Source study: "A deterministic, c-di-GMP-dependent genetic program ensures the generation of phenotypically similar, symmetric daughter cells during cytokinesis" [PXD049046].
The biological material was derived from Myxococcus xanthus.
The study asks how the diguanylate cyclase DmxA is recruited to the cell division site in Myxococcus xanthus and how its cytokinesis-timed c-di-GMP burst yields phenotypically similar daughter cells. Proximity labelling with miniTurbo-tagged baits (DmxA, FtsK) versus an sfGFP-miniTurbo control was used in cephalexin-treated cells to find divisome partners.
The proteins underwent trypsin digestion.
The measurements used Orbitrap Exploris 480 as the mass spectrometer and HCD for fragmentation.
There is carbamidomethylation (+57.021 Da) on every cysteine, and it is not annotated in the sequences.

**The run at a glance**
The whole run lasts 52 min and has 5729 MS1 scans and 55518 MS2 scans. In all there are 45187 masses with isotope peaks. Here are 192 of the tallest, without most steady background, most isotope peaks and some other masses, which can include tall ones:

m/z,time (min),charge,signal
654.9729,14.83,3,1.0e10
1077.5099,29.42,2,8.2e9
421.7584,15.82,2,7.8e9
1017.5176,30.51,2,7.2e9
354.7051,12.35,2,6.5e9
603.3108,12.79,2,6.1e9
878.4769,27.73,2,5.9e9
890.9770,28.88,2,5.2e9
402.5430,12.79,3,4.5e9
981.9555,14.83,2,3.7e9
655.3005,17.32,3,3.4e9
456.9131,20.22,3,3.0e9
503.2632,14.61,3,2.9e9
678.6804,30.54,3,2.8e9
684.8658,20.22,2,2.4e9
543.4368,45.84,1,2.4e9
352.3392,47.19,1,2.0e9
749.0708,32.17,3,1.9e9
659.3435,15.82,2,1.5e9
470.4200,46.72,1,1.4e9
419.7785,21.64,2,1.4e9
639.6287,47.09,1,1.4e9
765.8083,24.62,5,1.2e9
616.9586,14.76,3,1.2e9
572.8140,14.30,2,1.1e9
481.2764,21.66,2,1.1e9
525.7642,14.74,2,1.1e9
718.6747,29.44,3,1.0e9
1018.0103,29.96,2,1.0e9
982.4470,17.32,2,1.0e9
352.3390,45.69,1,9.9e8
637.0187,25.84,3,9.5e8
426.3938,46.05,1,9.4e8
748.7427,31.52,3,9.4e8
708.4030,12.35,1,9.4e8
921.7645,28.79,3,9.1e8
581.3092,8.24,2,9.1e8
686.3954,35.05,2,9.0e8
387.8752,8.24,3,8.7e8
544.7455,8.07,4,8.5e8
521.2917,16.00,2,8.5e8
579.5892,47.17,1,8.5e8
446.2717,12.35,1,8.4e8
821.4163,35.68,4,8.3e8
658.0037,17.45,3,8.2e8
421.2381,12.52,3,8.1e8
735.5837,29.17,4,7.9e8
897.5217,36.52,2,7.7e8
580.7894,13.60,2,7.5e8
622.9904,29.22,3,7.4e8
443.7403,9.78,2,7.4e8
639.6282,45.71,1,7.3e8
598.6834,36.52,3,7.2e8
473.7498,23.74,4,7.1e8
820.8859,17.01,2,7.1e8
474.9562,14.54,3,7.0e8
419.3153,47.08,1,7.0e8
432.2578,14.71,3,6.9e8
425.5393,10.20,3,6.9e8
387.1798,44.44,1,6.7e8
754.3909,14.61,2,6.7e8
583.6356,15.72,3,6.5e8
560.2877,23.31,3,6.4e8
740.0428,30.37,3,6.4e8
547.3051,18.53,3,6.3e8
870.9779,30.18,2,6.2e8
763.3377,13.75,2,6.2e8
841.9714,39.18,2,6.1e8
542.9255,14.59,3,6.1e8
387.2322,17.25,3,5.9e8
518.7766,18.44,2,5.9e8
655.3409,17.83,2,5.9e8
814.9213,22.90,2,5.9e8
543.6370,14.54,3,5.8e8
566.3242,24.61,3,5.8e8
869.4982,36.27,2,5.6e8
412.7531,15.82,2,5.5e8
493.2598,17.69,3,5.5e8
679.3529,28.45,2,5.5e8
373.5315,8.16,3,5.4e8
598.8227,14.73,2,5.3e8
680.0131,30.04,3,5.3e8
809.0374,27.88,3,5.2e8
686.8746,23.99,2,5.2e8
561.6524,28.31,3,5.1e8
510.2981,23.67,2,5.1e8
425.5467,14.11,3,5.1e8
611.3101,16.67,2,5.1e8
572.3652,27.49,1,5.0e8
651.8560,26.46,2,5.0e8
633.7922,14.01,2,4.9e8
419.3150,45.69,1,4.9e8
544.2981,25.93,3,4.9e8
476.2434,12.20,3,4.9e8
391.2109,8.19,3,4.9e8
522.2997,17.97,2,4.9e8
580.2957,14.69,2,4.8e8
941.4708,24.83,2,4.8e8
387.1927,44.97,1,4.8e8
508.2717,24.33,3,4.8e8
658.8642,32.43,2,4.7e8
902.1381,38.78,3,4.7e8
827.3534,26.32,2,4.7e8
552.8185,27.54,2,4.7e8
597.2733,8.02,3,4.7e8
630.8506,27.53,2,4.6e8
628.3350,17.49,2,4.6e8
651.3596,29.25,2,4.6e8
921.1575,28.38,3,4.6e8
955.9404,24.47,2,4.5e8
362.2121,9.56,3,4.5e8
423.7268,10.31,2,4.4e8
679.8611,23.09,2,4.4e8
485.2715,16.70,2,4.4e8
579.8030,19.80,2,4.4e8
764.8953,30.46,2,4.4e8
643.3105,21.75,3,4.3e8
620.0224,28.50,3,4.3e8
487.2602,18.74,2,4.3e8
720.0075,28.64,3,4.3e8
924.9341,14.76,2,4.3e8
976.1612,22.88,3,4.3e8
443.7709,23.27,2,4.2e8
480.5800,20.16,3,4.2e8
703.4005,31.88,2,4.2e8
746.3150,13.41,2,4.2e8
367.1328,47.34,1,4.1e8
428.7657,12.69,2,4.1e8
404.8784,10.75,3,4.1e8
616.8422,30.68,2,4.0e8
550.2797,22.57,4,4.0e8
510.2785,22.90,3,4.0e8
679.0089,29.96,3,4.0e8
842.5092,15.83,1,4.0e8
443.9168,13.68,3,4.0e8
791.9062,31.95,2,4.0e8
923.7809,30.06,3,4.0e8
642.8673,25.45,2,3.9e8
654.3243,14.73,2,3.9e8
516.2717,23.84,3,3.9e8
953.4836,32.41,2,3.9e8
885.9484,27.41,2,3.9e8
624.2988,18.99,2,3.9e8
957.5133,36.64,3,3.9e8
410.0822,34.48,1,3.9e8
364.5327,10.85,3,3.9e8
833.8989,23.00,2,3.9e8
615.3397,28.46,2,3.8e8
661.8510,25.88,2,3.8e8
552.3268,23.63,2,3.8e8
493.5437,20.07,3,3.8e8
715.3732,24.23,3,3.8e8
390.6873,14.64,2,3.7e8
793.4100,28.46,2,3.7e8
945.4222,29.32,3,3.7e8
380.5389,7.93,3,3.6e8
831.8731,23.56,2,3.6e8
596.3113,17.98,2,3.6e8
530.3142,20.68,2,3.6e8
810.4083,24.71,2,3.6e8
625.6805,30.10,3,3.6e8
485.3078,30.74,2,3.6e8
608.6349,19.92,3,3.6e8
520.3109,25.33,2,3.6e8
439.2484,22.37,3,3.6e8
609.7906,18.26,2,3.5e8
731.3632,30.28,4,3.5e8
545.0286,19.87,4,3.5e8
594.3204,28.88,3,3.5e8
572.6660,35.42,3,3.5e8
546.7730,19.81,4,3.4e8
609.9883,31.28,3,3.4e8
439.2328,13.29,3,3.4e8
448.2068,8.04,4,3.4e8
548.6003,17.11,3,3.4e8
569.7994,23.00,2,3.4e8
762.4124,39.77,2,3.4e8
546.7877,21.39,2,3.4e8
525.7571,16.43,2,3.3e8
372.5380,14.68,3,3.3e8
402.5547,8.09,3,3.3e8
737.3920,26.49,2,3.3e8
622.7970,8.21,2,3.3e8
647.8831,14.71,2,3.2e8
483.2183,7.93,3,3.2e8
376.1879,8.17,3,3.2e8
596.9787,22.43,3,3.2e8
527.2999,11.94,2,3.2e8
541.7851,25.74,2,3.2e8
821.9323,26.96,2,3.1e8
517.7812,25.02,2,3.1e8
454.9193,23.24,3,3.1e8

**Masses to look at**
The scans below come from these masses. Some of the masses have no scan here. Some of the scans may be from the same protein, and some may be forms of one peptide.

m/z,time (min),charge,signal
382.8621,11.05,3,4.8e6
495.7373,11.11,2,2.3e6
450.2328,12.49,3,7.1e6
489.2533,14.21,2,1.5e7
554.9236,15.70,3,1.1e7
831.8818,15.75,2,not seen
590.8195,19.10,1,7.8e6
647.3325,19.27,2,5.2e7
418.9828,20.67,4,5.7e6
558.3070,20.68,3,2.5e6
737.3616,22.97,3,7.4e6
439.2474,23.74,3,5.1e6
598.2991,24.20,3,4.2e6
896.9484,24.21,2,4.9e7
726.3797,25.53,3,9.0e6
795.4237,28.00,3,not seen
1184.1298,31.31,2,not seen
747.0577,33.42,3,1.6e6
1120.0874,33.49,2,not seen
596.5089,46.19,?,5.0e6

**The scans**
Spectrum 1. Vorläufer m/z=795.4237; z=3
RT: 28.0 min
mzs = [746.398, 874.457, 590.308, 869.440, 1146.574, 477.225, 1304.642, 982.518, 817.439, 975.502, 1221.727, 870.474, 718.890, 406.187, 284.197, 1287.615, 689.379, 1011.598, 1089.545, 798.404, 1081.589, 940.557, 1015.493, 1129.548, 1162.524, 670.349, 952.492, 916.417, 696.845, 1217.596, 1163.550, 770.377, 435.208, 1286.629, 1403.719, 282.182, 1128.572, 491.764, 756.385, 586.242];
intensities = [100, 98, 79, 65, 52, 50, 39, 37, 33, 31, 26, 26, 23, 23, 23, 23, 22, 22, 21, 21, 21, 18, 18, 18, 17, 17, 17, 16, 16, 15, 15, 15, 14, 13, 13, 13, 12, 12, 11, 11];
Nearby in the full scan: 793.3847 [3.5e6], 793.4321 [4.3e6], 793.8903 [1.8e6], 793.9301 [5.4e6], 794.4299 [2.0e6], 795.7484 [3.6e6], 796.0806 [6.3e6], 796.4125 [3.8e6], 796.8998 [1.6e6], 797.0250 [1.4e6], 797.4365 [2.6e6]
Best candidate: KLEDAGCAAVM[Oxidation]PLAAPIGSGLGIR at M+1, 0.60
Source protein: Thiazole synthase (thiG, Q1D7A6), if the peptide is right
Fragment ions:
| m/z | ion |
|---|---|
| 1221.73 | y13 |
| 1011.60 | y11 |
| 940.56 | y10 |
| 1015.49 | b10 |
| 1162.52 | b11 |
| 916.42 | b9 |

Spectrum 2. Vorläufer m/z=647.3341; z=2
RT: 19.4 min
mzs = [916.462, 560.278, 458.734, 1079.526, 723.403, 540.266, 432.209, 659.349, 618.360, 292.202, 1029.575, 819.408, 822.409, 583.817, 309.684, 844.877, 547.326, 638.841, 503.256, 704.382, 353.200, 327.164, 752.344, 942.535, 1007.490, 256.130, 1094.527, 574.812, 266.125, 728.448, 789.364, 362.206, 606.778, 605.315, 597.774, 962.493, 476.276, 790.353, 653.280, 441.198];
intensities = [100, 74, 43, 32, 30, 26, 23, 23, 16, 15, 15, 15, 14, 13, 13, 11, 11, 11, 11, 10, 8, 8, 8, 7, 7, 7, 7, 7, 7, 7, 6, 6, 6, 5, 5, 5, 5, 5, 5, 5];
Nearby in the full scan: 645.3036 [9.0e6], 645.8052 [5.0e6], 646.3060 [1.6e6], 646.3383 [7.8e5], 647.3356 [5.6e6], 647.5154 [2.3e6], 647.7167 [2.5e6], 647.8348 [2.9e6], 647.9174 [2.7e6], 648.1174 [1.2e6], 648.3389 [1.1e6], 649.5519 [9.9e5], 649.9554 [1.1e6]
Best candidate: TLYPDVEETVK, 0.99
Source protein: Thiazole synthase (thiG, Q1D7A6)
Fragment ions:
| m/z | ion |
|---|---|
| 916.46 | y8 |
| 458.73 | y8^2 |
| 1079.53 | y9 |
| 540.27 | y9^2 |
| 819.41 | y7 |
| 704.38 | y6 |
| 605.32 | y5 |
| 476.28 | y4 |
| 441.20 | int(PDVE) |

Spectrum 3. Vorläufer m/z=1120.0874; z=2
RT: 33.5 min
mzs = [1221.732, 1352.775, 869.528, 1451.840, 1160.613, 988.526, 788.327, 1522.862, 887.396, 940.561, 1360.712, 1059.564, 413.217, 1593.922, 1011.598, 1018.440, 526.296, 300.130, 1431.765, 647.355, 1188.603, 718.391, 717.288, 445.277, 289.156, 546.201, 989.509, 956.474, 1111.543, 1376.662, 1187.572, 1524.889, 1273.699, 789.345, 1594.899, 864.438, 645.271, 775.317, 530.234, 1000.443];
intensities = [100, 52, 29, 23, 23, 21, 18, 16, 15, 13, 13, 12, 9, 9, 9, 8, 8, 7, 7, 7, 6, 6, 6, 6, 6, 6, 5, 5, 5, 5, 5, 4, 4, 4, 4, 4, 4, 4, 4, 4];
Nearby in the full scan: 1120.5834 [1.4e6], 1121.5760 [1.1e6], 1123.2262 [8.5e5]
Best candidate: LEDAGCAAVMPLAAPIGSGLGIR, 0.90
Source protein: Thiazole synthase (thiG, Q1D7A6)
Fragment ions:
| m/z | ion |
|---|---|
| 1221.73 | y13 |
| 1352.78 | y14 |
| 869.53 | y9 |
| 1451.84 | y15 |
| 788.33 | b8 |
| 1522.86 | y16 |
| 887.40 | b9 |
| 940.56 | y10 |
| 1593.92 | y17 |
| 1011.60 | y11 |
| 1018.44 | b10 |
| 717.29 | b7 |
Likely also present: NGQLISSAGQTQNIDTTSLASLTAGNVAAMGGLAK [z=3] - b3 300.13, b4 413.22, y5 445.28, y7 647.36, y8 718.39, y11 988.53, y12 1059.56, y13 1160.61, y14 1273.70, y16 1431.77

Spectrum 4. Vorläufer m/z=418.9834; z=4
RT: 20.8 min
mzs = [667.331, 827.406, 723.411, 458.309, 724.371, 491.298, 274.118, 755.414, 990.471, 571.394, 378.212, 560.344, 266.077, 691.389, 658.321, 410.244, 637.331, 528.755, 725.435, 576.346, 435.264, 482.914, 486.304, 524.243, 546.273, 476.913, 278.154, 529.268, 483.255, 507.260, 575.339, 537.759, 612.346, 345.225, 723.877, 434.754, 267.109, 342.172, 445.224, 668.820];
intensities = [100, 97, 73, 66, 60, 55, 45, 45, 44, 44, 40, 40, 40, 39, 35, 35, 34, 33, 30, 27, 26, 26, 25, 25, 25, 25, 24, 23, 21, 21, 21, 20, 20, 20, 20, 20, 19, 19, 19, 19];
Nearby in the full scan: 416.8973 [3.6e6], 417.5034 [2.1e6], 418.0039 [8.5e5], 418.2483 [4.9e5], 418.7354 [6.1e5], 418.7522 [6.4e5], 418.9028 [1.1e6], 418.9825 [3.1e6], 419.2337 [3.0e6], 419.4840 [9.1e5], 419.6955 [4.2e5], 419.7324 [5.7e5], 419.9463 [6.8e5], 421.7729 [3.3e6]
Best candidate: LILGTGKYPSHDIMK, 0.90
Source protein: Thiazole synthase (thiG, Q1D7A6)
Fragment ions:
| m/z | ion |
|---|---|
| 667.33 | y12^2 |
| 827.41 | y7 |
| 990.47 | y8 |
| 658.32 | y12-18^2 |
| 482.91 | y13^3 |
| 278.15 | y2 |
| 723.88 | y13^2 |
| 445.22 | y12^3 |

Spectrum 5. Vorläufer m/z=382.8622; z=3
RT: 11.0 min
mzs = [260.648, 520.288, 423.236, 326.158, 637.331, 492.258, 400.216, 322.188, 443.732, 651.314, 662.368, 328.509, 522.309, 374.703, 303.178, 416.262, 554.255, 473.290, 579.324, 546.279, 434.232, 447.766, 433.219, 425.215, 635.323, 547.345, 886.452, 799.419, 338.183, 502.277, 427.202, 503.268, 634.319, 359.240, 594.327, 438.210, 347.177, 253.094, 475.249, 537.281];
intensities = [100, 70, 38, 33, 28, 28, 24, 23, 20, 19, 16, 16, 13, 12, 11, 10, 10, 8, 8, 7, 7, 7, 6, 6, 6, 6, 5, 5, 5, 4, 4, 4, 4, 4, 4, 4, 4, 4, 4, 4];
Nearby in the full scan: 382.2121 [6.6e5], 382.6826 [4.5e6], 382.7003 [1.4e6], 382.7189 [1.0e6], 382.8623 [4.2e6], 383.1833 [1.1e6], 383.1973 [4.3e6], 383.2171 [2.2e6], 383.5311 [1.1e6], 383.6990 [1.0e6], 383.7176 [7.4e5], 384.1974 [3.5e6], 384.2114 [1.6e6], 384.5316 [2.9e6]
Best candidate: YPSHDIMKR, 0.99
Source protein: Thiazole synthase (thiG, Q1D7A6)
Fragment ions:
| m/z | ion |
|---|---|
| 492.26 | y8^2 |
| 400.22 | y6^2 |
| 443.73 | y7^2 |
| 662.37 | y5 |
| 328.51 | y8^3 |
| 547.35 | y4 |
| 886.45 | y7 |
| 799.42 | y6 |

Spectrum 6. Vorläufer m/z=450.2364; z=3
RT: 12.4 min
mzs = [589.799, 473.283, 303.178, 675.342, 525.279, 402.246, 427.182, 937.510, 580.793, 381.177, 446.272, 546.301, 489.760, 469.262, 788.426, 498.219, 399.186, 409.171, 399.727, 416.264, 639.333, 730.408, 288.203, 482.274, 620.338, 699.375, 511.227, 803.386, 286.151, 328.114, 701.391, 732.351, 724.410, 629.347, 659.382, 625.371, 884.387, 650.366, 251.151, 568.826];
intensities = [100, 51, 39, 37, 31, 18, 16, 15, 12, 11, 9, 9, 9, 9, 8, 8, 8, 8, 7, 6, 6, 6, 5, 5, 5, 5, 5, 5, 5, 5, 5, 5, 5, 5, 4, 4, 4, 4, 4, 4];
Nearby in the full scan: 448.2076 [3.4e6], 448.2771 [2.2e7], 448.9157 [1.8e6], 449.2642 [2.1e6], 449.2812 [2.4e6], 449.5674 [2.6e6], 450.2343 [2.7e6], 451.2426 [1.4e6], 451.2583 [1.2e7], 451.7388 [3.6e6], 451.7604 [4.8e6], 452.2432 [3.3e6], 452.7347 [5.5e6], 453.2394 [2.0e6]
Best candidate: AVEAGRDAYLAGR, 0.99
Source protein: Thiazole synthase (thiG, Q1D7A6)
Fragment ions:
| m/z | ion |
|---|---|
| 589.80 | y11^2 |
| 303.18 | y3 |
| 525.28 | y10^2 |
| 580.79 | y11-18^2 |
| 489.76 | y9^2 |
| 416.26 | y4 |
| 639.33 | y12^2 |
| 286.15 | y3-17 |
| 650.37 | y6 |

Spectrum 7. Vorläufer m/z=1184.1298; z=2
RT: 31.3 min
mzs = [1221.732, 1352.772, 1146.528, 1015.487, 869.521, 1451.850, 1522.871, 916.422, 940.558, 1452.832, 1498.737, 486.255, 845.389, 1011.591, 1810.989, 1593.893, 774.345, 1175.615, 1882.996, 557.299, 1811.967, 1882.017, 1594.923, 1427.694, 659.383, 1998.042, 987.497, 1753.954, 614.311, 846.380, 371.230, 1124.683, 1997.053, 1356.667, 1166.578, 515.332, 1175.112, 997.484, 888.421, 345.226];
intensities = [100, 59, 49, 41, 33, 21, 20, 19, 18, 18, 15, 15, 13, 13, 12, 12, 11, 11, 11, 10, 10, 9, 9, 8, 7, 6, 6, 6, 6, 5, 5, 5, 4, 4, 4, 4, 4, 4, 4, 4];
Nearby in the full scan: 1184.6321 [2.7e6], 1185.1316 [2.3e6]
Against scan 3, this peptide measures about 128.08 Da heavier. The peaks in common include scan 3's y9, y10, y11, y13, y14, y15, y16 and y17. Shifted by that mass: that scan's b7 to 845.39 (b8 here), b8 to 916.42 (b9 here), b9 to 1015.49 (b10 here), b10 to 1146.53 (b11 here).
Best candidate: KLEDAGCAAVMPLAAPIGSGLGIR, 0.99
Source protein: Thiazole synthase (thiG, Q1D7A6)
Fragment ions:
| m/z | ion |
|---|---|
| 1221.73 | y13 |
| 1352.77 | y14 |
| 1146.53 | b11 |
| 1015.49 | b10 |
| 869.52 | y9 |
| 1451.85 | y15 |
| 1522.87 | y16 |
| 916.42 | b9 |
| 940.56 | y10 |
| 1498.74 | b15 |
| 486.26 | b4 |
| 845.39 | b8 |
| 1011.59 | y11 |
| 1810.99 | y19 |
| 1593.89 | y17 |
| 774.35 | b7 |
| 1175.62 | precursor-17^2 |
| 557.30 | b5 |
| 1882.02 | y20 |
| 1427.69 | b14 |
| 659.38 | y7 |
| 1998.04 | y21 iso1 |
| 987.50 | a10 |
| 1753.95 | y18 |
| 614.31 | b6 |
| 371.23 | b3 |
| 1124.68 | y12 |
| 1997.05 | y21 |
| 1356.67 | b13 |
| 515.33 | y5 |
| 1175.11 | precursor-18^2 |
| 997.48 | b10-18 |
| 888.42 | a9 |
| 345.23 | y3 |

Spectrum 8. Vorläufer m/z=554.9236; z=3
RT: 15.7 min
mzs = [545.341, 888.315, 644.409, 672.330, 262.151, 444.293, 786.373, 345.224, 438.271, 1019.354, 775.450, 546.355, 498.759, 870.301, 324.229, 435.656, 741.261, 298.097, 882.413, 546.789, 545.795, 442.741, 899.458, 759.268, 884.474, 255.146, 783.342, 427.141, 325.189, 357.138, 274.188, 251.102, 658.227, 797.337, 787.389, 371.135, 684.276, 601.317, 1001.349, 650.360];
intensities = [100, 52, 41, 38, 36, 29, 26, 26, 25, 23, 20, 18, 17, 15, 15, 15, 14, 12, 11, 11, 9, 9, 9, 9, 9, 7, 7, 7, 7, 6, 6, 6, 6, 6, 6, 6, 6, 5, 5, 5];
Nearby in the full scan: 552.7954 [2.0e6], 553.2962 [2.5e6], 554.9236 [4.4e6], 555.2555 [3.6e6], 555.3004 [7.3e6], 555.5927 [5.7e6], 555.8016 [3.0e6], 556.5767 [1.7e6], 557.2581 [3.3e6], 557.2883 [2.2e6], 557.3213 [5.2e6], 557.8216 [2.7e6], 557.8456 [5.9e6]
Best candidate: CHESSGTEMVTVAVR, 0.99
Source protein: Thiazole synthase (thiG, Q1D7A6)
Fragment ions:
| m/z | ion |
|---|---|
| 545.34 | y5 |
| 888.32 | b8 |
| 644.41 | y6 |
| 444.29 | y4 |
| 345.22 | y3 |
| 1019.35 | b9 |
| 775.45 | y7 |
| 870.30 | b8-18 |
| 435.66 | b8-18^2 |
| 741.26 | b7-18 |
| 298.10 | b2 |
| 759.27 | b7 |
| 427.14 | b3 |
| 274.19 | y2 |
| 658.23 | b6 |
| 371.14 | b7-18^2 |
| 1001.35 | b9-18 |

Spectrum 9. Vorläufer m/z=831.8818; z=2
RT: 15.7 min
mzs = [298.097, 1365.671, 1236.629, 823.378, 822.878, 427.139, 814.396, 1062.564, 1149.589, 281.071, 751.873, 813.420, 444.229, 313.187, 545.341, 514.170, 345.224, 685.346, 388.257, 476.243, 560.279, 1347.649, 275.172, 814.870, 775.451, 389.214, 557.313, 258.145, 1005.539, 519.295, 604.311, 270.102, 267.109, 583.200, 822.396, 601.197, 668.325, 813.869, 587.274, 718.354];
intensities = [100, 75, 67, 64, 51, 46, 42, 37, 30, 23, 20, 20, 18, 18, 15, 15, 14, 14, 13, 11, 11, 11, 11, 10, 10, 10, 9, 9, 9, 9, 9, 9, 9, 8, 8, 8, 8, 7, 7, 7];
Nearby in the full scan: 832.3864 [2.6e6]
The same neutral mass as scan 8, at another charge and at about the same time. Recurring here: scan 8's b2, b3, y3, y5 and y7.
Best candidate: CHESSGTEMVTVAVR, 0.99
Source protein: Thiazole synthase (thiG, Q1D7A6)
Fragment ions:
| m/z | ion |
|---|---|
| 298.10 | b2 |
| 1365.67 | y13 |
| 1236.63 | y12 |
| 823.38 | precursor-17^2 |
| 822.88 | precursor-18^2 |
| 427.14 | b3 |
| 1062.56 | y10 |
| 1149.59 | y11 |
| 751.87 | y14^2 |
| 545.34 | y5 |
| 514.17 | b4 |
| 345.22 | y3 |
| 1347.65 | y13-18 |
| 775.45 | y7 |
| 1005.54 | y9 |
| 270.10 | a2 |
| 267.11 | int(HE) |
| 583.20 | b5-18 |
| 601.20 | b5 |

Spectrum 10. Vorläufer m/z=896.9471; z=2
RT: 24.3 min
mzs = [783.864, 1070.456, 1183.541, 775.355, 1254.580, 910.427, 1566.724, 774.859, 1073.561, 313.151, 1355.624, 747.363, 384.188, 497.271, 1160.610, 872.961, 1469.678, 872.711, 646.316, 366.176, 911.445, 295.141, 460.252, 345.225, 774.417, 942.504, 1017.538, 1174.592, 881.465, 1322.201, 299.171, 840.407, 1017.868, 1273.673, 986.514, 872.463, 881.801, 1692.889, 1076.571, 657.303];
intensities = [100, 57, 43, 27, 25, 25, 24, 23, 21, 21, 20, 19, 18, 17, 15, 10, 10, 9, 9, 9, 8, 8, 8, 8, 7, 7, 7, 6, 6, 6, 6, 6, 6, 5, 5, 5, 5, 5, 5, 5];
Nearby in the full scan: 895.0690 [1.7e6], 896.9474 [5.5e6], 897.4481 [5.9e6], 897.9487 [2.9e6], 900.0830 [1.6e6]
Best candidate: LLPNTALCYTADDAVR, 0.99
Source protein: Thiazole synthase (thiG, Q1D7A6)
Fragment ions:
| m/z | ion |
|---|---|
| 783.86 | y14^2 |
| 1070.46 | y9 |
| 1183.54 | y10 |
| 775.36 | y14-17^2 |
| 1254.58 | y11 |
| 910.43 | y8 |
| 1566.72 | y14 |
| 774.86 | y14-18^2 |
| 313.15 | int(PNT) |
| 1355.62 | y12 |
| 747.36 | y7 |
| 384.19 | int(PNTA) |
| 497.27 | int(PNTAL) |
| 1469.68 | y13 |
| 646.32 | y6 |
| 295.14 | int(PNT-18) |
| 460.25 | y4 |
| 345.23 | y3 |
| 840.41 | y15^2 |
| 657.30 | int(PNTALC) |

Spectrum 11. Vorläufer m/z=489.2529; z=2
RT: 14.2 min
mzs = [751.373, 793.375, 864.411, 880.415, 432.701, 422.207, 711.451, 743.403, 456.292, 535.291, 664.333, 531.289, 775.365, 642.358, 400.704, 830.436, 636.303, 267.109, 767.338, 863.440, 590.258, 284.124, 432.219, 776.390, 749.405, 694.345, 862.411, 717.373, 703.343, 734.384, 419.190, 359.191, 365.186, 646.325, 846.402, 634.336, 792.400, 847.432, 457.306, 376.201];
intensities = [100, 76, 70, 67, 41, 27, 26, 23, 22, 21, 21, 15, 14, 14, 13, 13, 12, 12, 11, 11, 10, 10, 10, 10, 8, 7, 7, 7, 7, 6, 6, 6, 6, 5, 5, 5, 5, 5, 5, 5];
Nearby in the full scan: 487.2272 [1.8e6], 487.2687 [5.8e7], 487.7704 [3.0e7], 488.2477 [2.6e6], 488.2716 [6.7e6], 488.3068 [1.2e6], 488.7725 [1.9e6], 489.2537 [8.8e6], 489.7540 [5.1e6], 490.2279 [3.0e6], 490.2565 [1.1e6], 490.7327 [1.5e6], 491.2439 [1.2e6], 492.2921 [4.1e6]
Best candidate: LAEELGMSK, 0.99
Source protein: Thiazole synthase (thiG, Q1D7A6)
Fragment ions:
| m/z | ion |
|---|---|
| 793.38 | y7 |
| 864.41 | y8 |
| 422.21 | y4 |
| 535.29 | y5 |
| 664.33 | y6 |
| 775.37 | y7-18 |
| 365.19 | y3 |
| 646.33 | y6-18 |
| 846.40 | y8-18 |

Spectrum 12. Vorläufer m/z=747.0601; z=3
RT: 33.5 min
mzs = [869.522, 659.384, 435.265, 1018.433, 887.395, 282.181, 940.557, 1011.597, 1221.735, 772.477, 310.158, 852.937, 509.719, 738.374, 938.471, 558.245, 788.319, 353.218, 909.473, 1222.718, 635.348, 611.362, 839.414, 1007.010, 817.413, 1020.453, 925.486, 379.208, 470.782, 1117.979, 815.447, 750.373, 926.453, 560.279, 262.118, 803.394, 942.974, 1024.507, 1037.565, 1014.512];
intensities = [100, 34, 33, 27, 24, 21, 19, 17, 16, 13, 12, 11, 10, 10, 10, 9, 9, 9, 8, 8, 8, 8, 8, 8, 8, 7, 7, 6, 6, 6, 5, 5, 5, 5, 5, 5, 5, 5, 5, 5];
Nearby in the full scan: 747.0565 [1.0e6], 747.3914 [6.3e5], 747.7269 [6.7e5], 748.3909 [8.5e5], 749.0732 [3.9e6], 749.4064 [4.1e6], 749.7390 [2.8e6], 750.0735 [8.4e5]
Same neutral mass as scan 3, at another charge and at about the same time. Shared peaks include that scan's b8, b9, b10, y9, y10, y11 and y13.
Best candidate: LEDAGCAAVMPLAAPIGSGLGIR, 0.90
Source protein: Thiazole synthase (thiG, Q1D7A6)
Fragment ions:
| m/z | ion |
|---|---|
| 869.52 | y9 |
| 659.38 | y7 |
| 435.27 | y9^2 |
| 1018.43 | b10 |
| 887.40 | b9 |
| 282.18 | int(PLA) |
| 940.56 | y10 |
| 1011.60 | y11 |
| 1221.74 | y13 |
| 788.32 | b8 |
| 353.22 | int(PLAA) |
| 470.78 | y10^2 |

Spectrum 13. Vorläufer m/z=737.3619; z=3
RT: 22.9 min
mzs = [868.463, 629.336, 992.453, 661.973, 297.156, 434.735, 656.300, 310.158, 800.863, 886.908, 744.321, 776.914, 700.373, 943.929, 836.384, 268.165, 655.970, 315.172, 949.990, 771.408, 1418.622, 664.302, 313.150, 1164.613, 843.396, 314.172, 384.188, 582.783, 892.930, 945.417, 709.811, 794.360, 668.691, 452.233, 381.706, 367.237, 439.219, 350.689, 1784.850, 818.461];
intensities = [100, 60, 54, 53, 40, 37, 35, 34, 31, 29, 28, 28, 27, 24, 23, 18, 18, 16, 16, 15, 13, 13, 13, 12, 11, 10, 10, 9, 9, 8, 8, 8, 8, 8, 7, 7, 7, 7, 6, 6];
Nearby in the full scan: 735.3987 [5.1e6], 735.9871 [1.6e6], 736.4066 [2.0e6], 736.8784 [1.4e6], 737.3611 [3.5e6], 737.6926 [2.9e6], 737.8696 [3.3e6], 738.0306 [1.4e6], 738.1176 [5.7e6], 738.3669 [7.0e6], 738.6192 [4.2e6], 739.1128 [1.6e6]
Best candidate: LLPNTALCYTADDAVRTCR, 0.99
Source protein: Thiazole synthase (thiG, Q1D7A6)
Fragment ions:
| m/z | ion |
|---|---|
| 992.45 | y8 |
| 661.97 | y17^3 |
| 800.86 | y13^2 |
| 886.91 | y15^2 |
| 744.32 | y12^2 |
| 943.93 | y16^2 |
| 836.38 | y14^2 |
| 664.30 | y11^2 |
| 313.15 | int(PNT) |
| 384.19 | int(PNTA) |
| 381.71 | y6^2 |
| 439.22 | y7^2 |

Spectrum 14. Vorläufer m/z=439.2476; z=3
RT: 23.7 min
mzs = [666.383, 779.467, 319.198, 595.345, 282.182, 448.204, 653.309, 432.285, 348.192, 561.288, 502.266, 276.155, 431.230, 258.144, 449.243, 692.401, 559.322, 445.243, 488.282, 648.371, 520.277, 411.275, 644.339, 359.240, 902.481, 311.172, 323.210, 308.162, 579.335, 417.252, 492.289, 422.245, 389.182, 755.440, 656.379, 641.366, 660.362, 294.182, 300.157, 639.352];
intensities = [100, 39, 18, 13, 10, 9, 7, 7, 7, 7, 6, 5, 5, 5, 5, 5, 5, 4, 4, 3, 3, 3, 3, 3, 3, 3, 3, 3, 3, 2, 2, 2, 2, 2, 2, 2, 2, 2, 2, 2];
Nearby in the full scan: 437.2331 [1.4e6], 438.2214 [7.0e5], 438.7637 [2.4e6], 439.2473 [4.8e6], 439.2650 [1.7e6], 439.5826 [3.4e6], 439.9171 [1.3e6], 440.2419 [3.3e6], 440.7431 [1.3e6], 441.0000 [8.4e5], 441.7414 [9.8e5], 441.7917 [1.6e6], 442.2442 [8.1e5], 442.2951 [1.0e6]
Best candidate: WVKLEVLGDEK, 0.90
Source protein: Thiazole synthase (thiG, Q1D7A6)
Fragment ions:
| m/z | ion |
|---|---|
| 448.20 | y4 |
| 561.29 | y5 |
| 276.16 | y2 |
| 258.14 | y2-18 |
| 902.48 | y8 |
| 755.44 | b6 |
| 656.38 | b5 |
| 660.36 | y6 |
| 639.35 | b5-17 |
Likely also present: SADRLTLAELAR [z=3] - y3 359.24, y4 488.28, y5 559.32, b6 644.34

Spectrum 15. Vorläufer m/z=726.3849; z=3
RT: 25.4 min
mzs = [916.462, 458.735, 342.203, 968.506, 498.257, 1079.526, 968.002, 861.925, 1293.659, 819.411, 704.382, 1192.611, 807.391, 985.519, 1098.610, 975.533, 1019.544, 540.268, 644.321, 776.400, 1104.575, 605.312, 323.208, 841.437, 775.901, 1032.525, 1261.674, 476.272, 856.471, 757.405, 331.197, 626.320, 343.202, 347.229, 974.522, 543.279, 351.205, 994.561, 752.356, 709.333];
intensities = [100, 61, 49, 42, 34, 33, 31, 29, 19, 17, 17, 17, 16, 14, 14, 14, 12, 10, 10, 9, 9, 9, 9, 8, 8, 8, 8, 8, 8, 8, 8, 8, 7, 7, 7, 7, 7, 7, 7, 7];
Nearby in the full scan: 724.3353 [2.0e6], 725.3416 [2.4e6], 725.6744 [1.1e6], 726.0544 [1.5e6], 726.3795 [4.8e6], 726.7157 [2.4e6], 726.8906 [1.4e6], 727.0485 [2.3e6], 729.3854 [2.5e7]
Against scan 2, the neutral mass is about 883.48 Da heavier. The peaks in common include that scan's y4, y5, y6, y7, y8, y8^2, y9 and y9^2.
Best candidate: LEVLGDEKTLYPDVEETVK, 0.90
Source protein: Thiazole synthase (thiG, Q1D7A6)
Fragment ions:
| m/z | ion |
|---|---|
| 916.46 | y8 |
| 458.74 | y8^2 |
| 342.20 | b3 |
| 968.51 | y17^2 iso1 |
| 1079.53 | y9 |
| 968.00 | y17^2 |
| 861.93 | y15^2 |
| 1293.66 | y11 |
| 819.41 | y7 |
| 704.38 | y6 |
| 1192.61 | y10 |
| 985.52 | b9 |
| 1098.61 | b10 |
| 540.27 | y9^2 |
| 776.40 | y13^2 iso1 |
| 605.31 | y5 |
| 775.90 | y13^2 |
| 1032.53 | y18^2 |
| 1261.67 | b11 |
| 476.27 | y4 |
| 347.23 | y3 |

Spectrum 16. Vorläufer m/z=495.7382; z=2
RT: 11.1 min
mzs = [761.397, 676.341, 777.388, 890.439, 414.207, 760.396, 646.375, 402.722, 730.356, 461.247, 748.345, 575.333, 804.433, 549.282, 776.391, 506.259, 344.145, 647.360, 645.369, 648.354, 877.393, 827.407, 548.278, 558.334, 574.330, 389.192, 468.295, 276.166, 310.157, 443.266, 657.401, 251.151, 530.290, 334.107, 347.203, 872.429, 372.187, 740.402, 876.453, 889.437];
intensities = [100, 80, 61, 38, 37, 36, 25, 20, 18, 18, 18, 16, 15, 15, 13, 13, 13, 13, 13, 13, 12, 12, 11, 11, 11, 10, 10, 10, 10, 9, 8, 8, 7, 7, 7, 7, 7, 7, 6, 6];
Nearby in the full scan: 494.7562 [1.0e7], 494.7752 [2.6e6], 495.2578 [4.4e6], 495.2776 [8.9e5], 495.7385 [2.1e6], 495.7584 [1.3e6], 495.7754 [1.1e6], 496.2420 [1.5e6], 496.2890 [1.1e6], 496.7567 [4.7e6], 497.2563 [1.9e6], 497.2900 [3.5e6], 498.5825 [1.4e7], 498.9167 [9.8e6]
Relative to scan 5, this peptide measures about 156.10 Da lighter. Moved by the same mass, divided by the ion's charge: that scan's y5 to 506.26 (y4 here), y7 to 730.36 (y6 here), y8^2 to 414.21 (y7^2 here).
Best candidate: YPSHDIMK, 0.90
Source protein: Thiazole synthase (thiG, Q1D7A6)
Fragment ions:
| m/z | ion |
|---|---|
| 414.21 | y7^2 |
| 730.36 | y6 |
| 506.26 | y4 |
| 827.41 | y7 |
Likely also present: VEDALNATR [z=2] - y2 276.17, b3 344.15, y3 347.20, y4 461.25, y5 574.33, y6 645.37, y7 760.40, y8 889.44

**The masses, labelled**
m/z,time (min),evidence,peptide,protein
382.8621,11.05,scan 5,YPSHDIMKR,thiG
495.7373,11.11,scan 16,YPSHDIMK,thiG
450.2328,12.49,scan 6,AVEAGRDAYLAGR,thiG
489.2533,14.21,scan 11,LAEELGMSK,thiG
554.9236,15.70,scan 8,CHESSGTEMVTVAVR,thiG
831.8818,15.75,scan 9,CHESSGTEMVTVAVR,thiG
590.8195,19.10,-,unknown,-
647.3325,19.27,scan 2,TLYPDVEETVK,thiG
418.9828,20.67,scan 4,LILGTGKYPSHDIMK,thiG
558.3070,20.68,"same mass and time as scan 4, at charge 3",LILGTGKYPSHDIMK,thiG
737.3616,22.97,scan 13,LLPNTALCYTADDAVRTCR,thiG
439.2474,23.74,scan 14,WVKLEVLGDEK,thiG
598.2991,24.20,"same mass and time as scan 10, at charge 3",LLPNTALCYTADDAVR,thiG
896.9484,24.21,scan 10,LLPNTALCYTADDAVR,thiG
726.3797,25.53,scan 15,LEVLGDEKTLYPDVEETVK,thiG
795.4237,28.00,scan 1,KLEDAGCAAVM[Oxidation]PLAAPIGSGLGIR at M+1 (uncertain),"thiG, if the peptide is right"
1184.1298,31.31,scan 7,KLEDAGCAAVMPLAAPIGSGLGIR,thiG
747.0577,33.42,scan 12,LEDAGCAAVMPLAAPIGSGLGIR,thiG
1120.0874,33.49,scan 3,LEDAGCAAVMPLAAPIGSGLGIR,thiG
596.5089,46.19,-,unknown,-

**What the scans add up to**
- Scans 2, 3, 4, 5, 6, 7, 8, 9, 10, 11, 12, 13, 14, 15 and 16: 13 peptides of Thiazole synthase (thiG, Q1D7A6). These scans cover residues 19-49, 72-121, 146-169 and 230-242 of its 261 residues. Scan 1 may belong here too.